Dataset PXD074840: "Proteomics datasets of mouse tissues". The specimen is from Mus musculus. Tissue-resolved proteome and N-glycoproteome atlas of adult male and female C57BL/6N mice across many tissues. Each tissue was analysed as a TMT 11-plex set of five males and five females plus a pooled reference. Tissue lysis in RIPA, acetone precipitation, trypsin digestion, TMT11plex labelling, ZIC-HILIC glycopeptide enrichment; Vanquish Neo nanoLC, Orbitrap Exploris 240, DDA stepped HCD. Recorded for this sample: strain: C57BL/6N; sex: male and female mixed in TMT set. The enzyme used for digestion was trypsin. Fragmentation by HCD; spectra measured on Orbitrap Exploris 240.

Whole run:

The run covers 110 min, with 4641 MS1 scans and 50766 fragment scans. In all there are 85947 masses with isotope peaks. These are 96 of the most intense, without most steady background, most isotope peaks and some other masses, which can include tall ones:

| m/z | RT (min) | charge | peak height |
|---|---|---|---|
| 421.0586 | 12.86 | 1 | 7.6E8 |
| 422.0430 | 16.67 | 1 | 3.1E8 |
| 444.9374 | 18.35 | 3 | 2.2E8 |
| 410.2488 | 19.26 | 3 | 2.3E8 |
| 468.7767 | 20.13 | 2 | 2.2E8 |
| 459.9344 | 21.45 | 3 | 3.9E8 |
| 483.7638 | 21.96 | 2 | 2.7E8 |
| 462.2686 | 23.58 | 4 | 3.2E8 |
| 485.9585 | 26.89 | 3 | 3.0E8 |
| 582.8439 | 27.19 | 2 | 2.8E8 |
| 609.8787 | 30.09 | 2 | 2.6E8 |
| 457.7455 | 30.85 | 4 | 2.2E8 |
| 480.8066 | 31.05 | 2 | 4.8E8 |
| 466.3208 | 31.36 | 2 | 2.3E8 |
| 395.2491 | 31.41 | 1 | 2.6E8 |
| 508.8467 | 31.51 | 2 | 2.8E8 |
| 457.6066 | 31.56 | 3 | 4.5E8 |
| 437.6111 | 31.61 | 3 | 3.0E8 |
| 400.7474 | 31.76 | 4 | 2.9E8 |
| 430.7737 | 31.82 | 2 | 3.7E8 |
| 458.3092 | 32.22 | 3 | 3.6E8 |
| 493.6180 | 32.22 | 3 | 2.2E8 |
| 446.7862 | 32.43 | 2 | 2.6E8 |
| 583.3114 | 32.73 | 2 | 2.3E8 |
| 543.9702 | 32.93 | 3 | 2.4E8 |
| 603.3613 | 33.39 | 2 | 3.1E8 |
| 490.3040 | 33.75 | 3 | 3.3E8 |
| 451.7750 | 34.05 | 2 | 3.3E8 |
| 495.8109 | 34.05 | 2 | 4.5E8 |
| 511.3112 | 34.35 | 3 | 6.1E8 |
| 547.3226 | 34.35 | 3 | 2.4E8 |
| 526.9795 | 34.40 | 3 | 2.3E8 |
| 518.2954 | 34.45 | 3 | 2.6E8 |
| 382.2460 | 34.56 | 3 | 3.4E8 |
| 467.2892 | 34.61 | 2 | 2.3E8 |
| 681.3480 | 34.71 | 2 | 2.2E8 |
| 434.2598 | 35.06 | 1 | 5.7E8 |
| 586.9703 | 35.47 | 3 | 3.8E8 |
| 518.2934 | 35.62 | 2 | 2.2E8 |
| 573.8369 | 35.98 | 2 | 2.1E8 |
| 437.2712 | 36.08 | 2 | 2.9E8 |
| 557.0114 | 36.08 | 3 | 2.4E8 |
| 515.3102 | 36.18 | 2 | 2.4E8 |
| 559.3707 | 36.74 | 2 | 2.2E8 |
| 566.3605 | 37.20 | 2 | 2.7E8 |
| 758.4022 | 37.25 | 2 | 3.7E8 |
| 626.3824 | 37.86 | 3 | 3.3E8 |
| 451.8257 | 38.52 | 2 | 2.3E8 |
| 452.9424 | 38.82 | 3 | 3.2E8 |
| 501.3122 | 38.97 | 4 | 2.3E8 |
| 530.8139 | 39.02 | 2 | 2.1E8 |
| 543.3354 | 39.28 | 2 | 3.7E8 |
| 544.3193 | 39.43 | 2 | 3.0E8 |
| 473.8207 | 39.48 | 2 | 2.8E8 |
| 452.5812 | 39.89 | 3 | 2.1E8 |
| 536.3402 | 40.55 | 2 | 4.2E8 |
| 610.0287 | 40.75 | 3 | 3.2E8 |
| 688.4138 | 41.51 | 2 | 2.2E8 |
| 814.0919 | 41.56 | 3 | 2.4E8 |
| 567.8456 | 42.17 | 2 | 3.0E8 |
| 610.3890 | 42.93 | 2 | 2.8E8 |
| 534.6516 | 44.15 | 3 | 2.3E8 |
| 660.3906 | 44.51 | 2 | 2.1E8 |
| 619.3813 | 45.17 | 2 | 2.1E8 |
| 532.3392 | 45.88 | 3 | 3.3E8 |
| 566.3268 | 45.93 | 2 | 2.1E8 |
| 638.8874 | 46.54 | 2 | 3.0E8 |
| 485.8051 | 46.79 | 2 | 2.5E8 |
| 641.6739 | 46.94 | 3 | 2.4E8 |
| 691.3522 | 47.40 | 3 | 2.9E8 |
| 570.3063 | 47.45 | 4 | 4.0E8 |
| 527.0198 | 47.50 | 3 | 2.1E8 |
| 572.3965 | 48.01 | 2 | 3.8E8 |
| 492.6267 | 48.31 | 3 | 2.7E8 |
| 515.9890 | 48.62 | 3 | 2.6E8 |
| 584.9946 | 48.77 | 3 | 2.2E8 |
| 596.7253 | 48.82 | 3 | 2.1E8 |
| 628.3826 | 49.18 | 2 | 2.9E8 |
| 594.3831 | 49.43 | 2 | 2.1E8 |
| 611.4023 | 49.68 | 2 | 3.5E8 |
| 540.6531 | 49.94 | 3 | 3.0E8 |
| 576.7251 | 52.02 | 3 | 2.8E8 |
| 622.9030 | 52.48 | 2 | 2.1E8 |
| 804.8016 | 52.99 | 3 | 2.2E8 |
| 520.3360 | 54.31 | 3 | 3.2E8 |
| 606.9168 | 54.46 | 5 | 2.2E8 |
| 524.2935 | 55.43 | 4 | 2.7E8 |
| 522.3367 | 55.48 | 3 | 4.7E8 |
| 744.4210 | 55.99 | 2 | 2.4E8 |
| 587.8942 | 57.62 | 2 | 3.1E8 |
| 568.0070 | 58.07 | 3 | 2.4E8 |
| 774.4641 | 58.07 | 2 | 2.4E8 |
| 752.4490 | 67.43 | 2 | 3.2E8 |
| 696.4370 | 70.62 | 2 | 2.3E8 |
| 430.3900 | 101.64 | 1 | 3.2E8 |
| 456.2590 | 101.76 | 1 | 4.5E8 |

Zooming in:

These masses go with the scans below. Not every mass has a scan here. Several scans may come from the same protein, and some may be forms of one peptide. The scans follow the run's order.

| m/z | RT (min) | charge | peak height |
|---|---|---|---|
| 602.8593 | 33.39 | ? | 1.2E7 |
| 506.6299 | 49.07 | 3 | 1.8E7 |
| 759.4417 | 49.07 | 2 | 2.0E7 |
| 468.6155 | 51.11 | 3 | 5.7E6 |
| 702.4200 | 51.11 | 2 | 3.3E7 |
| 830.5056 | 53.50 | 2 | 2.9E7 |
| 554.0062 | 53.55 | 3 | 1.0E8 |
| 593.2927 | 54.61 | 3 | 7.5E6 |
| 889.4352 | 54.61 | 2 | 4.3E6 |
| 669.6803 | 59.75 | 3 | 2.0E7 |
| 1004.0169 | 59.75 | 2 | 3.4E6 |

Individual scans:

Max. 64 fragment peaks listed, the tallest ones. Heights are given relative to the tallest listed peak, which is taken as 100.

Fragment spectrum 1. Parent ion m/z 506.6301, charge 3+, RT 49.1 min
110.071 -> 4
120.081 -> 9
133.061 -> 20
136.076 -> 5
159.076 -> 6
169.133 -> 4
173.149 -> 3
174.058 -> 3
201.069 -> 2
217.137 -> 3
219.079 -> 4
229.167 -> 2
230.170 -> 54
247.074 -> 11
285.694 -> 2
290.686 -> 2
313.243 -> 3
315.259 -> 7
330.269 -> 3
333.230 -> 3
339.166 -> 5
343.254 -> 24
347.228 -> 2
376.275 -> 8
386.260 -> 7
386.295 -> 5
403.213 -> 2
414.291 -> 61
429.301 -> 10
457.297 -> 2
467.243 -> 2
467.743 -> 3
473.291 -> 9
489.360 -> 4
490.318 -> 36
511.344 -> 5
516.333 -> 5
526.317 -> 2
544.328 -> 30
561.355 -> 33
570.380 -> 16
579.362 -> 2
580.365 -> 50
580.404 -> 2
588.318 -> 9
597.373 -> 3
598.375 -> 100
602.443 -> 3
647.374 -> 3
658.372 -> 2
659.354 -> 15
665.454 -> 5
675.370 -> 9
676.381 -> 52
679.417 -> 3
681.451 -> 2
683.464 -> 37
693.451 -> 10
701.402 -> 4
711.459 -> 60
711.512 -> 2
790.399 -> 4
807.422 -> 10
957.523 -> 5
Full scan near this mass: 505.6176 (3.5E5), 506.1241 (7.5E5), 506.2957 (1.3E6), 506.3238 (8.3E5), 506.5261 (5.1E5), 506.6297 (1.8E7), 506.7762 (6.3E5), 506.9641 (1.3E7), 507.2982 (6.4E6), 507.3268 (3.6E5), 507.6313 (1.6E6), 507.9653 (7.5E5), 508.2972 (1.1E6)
Proposed peptides:
1. (tmt)-LAPSLMDAK(tmt)N (confidence 99%)
From: Glycine N-acyltransferase-like protein Keg1 (Keg1, Q9DCY0)
What each peak is: {"133.061": "y1", "219.079": "internal MD-CO", "230.170": "cleaved tag", "247.074": "internal MD", "315.259": "a1", "343.254": "b1", "386.295": "a2", "414.291": "b2", "429.301": "internal AK(tmt)", "473.291": "y2-NH3", "490.318": "y2", "511.344": "b3", "544.328": "y3-NH3", "561.355": "y3", "570.380": "a4", "580.365": "b4-H2O", "588.318": "y9 2+", "598.375": "b4", "658.372": "y4-H2O", "659.354": "y4-NH3", "675.370": "internal MDAK(tmt)", "676.381": "y4", "683.464": "a5", "693.451": "b5-H2O", "711.459": "b5", "790.399": "y5-NH3", "807.422": "y5", "957.523": "b7"}

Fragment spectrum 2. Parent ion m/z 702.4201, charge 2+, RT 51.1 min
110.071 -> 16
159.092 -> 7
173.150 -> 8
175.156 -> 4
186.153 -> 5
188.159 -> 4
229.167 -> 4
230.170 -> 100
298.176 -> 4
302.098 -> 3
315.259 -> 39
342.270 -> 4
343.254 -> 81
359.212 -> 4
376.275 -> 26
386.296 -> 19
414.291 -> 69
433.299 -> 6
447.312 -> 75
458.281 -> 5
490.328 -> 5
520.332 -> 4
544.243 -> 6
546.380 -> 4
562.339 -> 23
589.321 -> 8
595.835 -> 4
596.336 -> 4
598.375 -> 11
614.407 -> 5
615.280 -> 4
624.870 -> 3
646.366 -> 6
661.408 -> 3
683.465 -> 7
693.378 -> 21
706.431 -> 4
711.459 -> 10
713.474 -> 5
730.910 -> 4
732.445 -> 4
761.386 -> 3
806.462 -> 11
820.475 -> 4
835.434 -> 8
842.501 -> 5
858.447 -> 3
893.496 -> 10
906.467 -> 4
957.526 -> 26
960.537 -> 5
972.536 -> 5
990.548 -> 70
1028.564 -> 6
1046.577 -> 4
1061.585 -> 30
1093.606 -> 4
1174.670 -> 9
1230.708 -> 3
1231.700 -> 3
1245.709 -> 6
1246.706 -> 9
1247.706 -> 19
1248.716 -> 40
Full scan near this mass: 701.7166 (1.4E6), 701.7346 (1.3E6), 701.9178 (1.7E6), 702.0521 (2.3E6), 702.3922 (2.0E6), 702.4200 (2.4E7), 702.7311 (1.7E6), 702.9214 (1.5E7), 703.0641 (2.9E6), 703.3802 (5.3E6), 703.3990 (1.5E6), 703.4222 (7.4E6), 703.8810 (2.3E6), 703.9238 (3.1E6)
Relative to scan 1, this peptide measures about 114.04 Da lighter. Shared peaks include that scan's b1, b2, b4, b5 and b7. Moved by the same mass: that scan's y2 to 376.275 (y1 here), y3 to 447.312 (y2 here), y4 to 562.339 (y3 here), y5 to 693.378 (y4 here).
Proposed peptides:
1. (tmt)-LAPSLMDAK(tmt) (confidence 99%)
From: Glycine N-acyltransferase-like protein Keg1 (Keg1, Q9DCY0)
What each peak is: {"230.170": "cleaved tag", "298.176": "internal PSL", "315.259": "a1", "343.254": "b1", "376.275": "y1", "386.296": "a2", "414.291": "b2", "447.312": "y2", "544.243": "internal PSLMD", "562.339": "y3", "598.375": "b4", "615.280": "internal PSLMDA", "683.465": "a5", "693.378": "y4", "711.459": "b5", "806.462": "y5", "842.501": "b6", "893.496": "y6", "957.526": "b7", "972.536": "y7-H2O", "990.548": "y7", "1028.564": "b8", "1061.585": "y8"}

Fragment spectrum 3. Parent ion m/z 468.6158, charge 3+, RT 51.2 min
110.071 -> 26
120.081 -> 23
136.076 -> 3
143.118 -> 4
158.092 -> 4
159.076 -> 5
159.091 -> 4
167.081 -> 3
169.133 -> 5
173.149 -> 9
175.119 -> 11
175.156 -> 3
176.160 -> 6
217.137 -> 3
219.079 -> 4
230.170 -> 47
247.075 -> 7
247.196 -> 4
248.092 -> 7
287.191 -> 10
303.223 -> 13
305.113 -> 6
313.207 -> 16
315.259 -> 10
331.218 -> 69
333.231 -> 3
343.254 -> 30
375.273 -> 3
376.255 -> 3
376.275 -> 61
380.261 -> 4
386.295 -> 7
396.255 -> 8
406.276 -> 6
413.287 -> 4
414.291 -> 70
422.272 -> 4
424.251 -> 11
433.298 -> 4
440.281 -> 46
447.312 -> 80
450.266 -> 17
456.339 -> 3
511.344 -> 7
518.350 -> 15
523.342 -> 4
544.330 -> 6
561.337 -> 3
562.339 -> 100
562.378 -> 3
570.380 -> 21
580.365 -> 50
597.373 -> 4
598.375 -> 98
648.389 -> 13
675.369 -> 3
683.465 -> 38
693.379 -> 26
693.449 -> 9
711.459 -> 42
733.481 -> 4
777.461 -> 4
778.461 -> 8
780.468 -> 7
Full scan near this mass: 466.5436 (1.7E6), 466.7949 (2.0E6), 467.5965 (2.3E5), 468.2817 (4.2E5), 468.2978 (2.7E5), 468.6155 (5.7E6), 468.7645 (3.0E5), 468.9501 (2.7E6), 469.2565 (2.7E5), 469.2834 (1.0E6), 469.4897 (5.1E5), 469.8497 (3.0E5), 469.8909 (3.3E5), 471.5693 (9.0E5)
Same neutral mass as scan 2, at another charge and at about the same time. Recurring here: scan 2's b1, b2, b4, b5, y1, y2, y3 and y4.
Proposed peptides:
1. (tmt)-LAPSLMDAK(tmt) (confidence 99%)
From: Glycine N-acyltransferase-like protein Keg1 (Keg1, Q9DCY0)
What each peak is: {"219.079": "internal MD-CO", "230.170": "cleaved tag", "247.075": "internal MD", "315.259": "a1", "343.254": "b1", "376.275": "y1", "386.295": "a2", "414.291": "b2", "447.312": "y2", "511.344": "b3", "544.330": "y3-H2O", "562.339": "y3", "570.380": "a4", "580.365": "b4-H2O", "598.375": "b4", "675.369": "y4-H2O", "683.465": "a5", "693.379": "y4", "693.449": "b5-H2O", "711.459": "b5"}

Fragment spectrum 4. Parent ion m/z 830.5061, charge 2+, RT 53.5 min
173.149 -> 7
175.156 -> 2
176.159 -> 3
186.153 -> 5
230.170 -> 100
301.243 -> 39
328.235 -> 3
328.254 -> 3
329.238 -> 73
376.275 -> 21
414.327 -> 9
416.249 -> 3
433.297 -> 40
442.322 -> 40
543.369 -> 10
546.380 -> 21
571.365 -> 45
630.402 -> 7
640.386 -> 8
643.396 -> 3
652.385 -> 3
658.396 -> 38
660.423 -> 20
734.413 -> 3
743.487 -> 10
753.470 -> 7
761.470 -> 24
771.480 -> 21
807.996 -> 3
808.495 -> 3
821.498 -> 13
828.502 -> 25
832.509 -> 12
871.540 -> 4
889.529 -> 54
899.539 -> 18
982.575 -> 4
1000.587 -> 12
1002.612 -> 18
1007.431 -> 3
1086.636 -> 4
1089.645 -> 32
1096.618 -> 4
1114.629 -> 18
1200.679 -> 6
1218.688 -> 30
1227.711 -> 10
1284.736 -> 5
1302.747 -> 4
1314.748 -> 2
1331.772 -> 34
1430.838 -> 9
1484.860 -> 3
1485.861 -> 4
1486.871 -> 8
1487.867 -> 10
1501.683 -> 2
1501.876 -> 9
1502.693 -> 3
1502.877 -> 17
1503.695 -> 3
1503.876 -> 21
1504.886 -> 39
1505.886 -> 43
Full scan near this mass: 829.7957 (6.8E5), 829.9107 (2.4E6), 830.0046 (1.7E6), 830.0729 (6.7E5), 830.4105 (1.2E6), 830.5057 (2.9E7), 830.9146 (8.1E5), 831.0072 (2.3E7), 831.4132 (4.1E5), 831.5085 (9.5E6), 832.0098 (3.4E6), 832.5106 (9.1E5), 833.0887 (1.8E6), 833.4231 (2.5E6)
Proposed peptides:
1. (tmt)-VIESLGATNLGK(tmt) (confidence 99%)
From: Glycine N-acyltransferase-like protein Keg1 (Keg1, Q9DCY0)
What each peak is: {"230.170": "cleaved tag", "301.243": "a1", "329.238": "b1", "376.275": "y1", "414.327": "a2", "433.297": "y2", "442.322": "b2", "543.369": "a3", "546.380": "y3", "571.365": "b3", "630.402": "a4", "640.386": "b4-H2O", "643.396": "y4-NH3", "658.396": "b4", "660.423": "y4", "743.487": "a5", "753.470": "b5-H2O", "761.470": "y5", "771.480": "b5", "821.498": "precursor-H2O 2+", "828.502": "b6", "832.509": "y6", "871.540": "a7", "889.529": "y7", "899.539": "b7", "982.575": "b8-H2O", "1000.587": "b8", "1002.612": "y8", "1086.636": "a9", "1089.645": "y9", "1096.618": "b9-H2O", "1114.629": "b9", "1200.679": "y10-H2O", "1218.688": "y10", "1227.711": "b10", "1284.736": "b11", "1314.748": "y11-NH3", "1331.772": "y11"}

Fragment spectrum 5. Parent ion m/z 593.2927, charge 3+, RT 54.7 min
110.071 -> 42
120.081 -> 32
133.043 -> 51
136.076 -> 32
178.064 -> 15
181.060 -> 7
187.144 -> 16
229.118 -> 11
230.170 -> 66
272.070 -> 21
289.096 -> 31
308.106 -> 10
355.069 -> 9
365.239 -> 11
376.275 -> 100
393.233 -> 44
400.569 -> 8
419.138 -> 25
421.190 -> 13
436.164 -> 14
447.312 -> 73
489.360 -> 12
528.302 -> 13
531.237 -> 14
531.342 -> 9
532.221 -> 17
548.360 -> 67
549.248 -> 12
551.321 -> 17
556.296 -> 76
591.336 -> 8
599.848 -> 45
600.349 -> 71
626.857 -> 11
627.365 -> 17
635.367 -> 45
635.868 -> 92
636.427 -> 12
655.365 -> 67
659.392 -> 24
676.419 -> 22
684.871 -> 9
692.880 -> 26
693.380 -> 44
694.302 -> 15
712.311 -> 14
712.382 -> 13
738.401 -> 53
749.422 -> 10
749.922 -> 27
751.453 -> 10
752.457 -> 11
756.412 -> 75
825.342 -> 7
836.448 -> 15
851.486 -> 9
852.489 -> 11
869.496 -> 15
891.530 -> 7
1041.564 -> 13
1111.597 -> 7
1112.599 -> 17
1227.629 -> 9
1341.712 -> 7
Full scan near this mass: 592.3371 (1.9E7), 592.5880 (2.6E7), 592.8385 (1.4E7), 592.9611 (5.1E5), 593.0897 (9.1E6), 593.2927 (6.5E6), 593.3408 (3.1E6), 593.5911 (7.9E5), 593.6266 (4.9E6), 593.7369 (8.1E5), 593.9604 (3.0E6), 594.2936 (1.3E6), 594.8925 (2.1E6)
Proposed peptides:
1. QC(cam)FLYMVC(cam)QTAK(tmt) (confidence 99%)
From: Glycine N-acyltransferase-like protein Keg1 (Keg1, Q9DCY0)
What each peak is: {"120.081": "immonium F", "133.043": "immonium C(cam)", "136.076": "immonium Y", "230.170": "cleaved tag", "272.070": "b2-NH3", "289.096": "b2", "376.275": "y1", "419.138": "b3-NH3", "421.190": "internal C(cam)FL", "436.164": "b3", "447.312": "y2", "531.237": "b4-H2O", "532.221": "b4-NH3", "548.360": "y3", "549.248": "b4", "659.392": "y4-NH3", "676.419": "y4", "694.302": "b5-H2O", "712.311": "b5", "825.342": "b6-H2O", "836.448": "y5"}

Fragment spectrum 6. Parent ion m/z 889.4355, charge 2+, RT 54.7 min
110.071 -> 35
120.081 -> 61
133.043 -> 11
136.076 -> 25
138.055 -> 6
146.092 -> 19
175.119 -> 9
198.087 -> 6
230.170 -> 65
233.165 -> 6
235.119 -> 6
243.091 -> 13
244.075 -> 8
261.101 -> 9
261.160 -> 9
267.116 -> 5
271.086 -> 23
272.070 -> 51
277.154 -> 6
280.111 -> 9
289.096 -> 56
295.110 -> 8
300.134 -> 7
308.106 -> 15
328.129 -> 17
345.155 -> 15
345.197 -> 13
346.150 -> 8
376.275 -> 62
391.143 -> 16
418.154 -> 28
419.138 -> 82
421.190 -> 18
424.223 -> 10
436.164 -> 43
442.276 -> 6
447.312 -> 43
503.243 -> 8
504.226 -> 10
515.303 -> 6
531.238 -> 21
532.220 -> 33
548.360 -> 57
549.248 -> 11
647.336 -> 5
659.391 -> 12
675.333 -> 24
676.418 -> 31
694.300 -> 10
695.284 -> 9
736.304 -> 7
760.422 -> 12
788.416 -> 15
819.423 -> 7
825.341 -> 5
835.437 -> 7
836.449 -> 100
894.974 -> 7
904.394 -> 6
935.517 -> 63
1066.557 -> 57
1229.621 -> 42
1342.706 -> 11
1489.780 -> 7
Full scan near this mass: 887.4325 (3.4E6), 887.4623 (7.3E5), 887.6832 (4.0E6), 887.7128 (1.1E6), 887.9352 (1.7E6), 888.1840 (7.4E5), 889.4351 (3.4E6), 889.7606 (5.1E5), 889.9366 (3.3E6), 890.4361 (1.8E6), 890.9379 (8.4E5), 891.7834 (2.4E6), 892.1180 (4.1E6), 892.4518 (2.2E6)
Same neutral mass as scan 5, at another charge and at about the same time. The peaks in common include that scan's b2, b3, b4, y1, y2, y3, y4 and y5.
Proposed peptides:
1. QC(cam)FLYMVC(cam)QTAK(tmt) (confidence 99%)
From: Glycine N-acyltransferase-like protein Keg1 (Keg1, Q9DCY0)
What each peak is: {"120.081": "immonium F", "133.043": "immonium C(cam)", "136.076": "immonium Y", "230.170": "cleaved tag", "233.165": "internal FL-CO", "261.101": "a2", "261.160": "internal FL", "267.116": "internal YM-CO", "271.086": "b2-H2O", "272.070": "b2-NH3", "277.154": "internal LY", "280.111": "internal C(cam)F-CO", "289.096": "b2", "295.110": "internal YM", "308.106": "internal C(cam)F", "376.275": "y1", "391.143": "internal MVC(cam)", "418.154": "b3-H2O", "419.138": "b3-NH3", "421.190": "internal C(cam)FL", "424.223": "internal FLY", "436.164": "b3", "447.312": "y2", "531.238": "b4-H2O", "532.220": "b4-NH3", "548.360": "y3", "549.248": "b4", "659.391": "y4-NH3", "676.418": "y4", "694.300": "b5-H2O", "695.284": "b5-NH3", "819.423": "y5-NH3", "825.341": "b6-H2O", "836.449": "y5", "935.517": "y6", "1066.557": "y7", "1229.621": "y8", "1342.706": "y9", "1489.780": "y10"}

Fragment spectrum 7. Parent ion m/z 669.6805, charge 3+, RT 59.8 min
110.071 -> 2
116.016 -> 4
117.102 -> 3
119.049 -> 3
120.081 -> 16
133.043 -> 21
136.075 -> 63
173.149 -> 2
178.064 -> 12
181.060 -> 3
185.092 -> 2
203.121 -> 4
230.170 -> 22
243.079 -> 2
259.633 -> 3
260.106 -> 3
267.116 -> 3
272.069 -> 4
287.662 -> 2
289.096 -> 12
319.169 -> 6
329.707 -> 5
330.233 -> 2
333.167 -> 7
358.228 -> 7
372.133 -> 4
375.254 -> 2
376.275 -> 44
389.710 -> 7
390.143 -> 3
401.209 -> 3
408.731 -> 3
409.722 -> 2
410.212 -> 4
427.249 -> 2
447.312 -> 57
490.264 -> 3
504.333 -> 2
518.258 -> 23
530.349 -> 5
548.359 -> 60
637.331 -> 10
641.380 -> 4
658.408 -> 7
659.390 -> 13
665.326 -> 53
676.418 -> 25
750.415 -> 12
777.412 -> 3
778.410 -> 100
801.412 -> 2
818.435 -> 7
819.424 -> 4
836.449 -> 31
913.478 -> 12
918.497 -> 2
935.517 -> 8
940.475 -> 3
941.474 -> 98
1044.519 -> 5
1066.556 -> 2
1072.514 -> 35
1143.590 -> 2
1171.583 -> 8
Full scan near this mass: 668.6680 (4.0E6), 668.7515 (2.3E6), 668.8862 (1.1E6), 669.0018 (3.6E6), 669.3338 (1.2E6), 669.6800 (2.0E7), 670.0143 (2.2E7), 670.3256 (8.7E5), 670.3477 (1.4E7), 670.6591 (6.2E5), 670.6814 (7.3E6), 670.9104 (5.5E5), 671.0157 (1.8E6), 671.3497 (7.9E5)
Compared with scan 6, the neutral mass is about 229.16 Da heavier. Shared peaks include scan 6's y1, y2, y3, y4, y5, y6 and y7. Shifted by that mass: scan 6's b2 to 518.258, b3 to 665.326, b4 to 778.410.
Proposed peptides:
1. (tmt)-QC(cam)FLYMVC(cam)QTAK(tmt) (confidence 99%)
From: Glycine N-acyltransferase-like protein Keg1 (Keg1, Q9DCY0)
What each peak is: {"120.081": "immonium F", "133.043": "immonium C(cam)", "136.075": "immonium Y", "230.170": "cleaved tag", "260.106": "internal VC(cam)", "289.096": "internal C(cam)Q", "329.707": "y4-H2O 2+", "330.233": "a1", "358.228": "b1", "372.133": "internal C(cam)QT-H2O", "376.275": "y1", "390.143": "internal C(cam)QT", "409.722": "y5-H2O 2+", "410.212": "y5-NH3 2+", "447.312": "y2", "490.264": "a2", "518.258": "b2", "530.349": "y3-H2O", "548.359": "y3", "637.331": "a3", "658.408": "y4-H2O", "659.390": "y4-NH3", "665.326": "b3", "676.418": "y4", "750.415": "a4", "778.410": "b4", "818.435": "y5-H2O", "819.424": "y5-NH3", "836.449": "y5", "913.478": "a5", "918.497": "y6-NH3", "935.517": "y6", "941.474": "b5", "1044.519": "a6", "1066.556": "y7", "1072.514": "b6", "1143.590": "a7", "1171.583": "b7"}

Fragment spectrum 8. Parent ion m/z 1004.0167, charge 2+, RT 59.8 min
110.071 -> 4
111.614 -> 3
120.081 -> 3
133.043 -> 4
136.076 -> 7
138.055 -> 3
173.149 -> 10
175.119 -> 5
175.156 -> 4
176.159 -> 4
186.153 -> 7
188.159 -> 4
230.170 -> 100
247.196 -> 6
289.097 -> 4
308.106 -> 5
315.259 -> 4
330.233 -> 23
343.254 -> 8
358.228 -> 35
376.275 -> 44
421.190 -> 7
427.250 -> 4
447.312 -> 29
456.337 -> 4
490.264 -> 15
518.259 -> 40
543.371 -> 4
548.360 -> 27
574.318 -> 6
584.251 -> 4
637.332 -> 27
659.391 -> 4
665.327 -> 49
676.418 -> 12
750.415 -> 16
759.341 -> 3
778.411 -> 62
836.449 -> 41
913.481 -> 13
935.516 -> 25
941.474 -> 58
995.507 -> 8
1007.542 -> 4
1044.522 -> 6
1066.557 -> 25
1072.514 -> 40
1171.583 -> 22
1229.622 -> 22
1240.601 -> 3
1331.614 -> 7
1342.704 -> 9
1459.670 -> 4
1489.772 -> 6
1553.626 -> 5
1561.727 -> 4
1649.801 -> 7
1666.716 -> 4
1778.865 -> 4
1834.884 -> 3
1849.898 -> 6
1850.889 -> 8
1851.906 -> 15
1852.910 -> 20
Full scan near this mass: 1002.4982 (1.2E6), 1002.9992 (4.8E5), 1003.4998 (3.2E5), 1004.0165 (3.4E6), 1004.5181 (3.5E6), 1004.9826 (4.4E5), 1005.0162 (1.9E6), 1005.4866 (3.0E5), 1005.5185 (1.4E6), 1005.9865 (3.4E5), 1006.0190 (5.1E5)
The same neutral mass as scan 7, in a different charge state and at about the same time. Recurring here: scan 7's b7, y1, y2, y3, y4, y5, y6 and y7.
Proposed peptides:
1. (tmt)-QC(cam)FLYMVC(cam)QTAK(tmt) (confidence 99%)
From: Glycine N-acyltransferase-like protein Keg1 (Keg1, Q9DCY0)
What each peak is: {"120.081": "immonium F", "133.043": "immonium C(cam)", "136.076": "immonium Y", "230.170": "cleaved tag", "289.097": "internal C(cam)Q", "308.106": "internal C(cam)F", "330.233": "a1", "358.228": "b1", "376.275": "y1", "421.190": "internal C(cam)FL", "447.312": "y2", "490.264": "a2", "518.259": "b2", "548.360": "y3", "584.251": "internal C(cam)FLY", "637.332": "a3", "659.391": "y4-NH3", "665.327": "b3", "676.418": "y4", "750.415": "a4", "778.411": "b4", "836.449": "y5", "913.481": "a5", "935.516": "y6", "941.474": "b5", "995.507": "precursor-NH3 2+", "1044.522": "a6", "1066.557": "y7", "1072.514": "b6", "1171.583": "b7", "1229.622": "y8", "1331.614": "b8", "1342.704": "y9", "1459.670": "b9", "1489.772": "y10", "1649.801": "y11"}
Looks chimeric with: (tmt)-LISWYDNEYGYSNR (2+), giving y1 175.119, b2 456.337, b3 543.371, y6 759.341, b6 1007.542, y12 1553.626, y13 1666.716

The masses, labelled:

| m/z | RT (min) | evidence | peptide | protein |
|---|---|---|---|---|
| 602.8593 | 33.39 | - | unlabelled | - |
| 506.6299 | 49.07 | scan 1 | (tmt)-LAPSLMDAK(tmt)N | Keg1 |
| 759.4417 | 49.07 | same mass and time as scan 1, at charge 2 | (tmt)-LAPSLMDAK(tmt)N | Keg1 |
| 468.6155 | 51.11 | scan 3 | (tmt)-LAPSLMDAK(tmt) | Keg1 |
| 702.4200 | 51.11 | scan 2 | (tmt)-LAPSLMDAK(tmt) | Keg1 |
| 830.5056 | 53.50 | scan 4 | (tmt)-VIESLGATNLGK(tmt) | Keg1 |
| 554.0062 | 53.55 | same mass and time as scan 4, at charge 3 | (tmt)-VIESLGATNLGK(tmt) | Keg1 |
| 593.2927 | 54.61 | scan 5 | QC(cam)FLYMVC(cam)QTAK(tmt) | Keg1 |
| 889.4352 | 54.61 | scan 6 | QC(cam)FLYMVC(cam)QTAK(tmt) | Keg1 |
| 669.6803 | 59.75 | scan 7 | (tmt)-QC(cam)FLYMVC(cam)QTAK(tmt) | Keg1 |
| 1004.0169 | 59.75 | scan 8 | (tmt)-QC(cam)FLYMVC(cam)QTAK(tmt) | Keg1 |

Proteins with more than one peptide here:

- Scans 1, 2, 3, 4, 5, 6, 7 and 8: 4 peptides of Glycine N-acyltransferase-like protein Keg1 (Keg1, Q9DCY0). These scans cover residues 113-124, 129-140 and 142-151 of its 295 residues.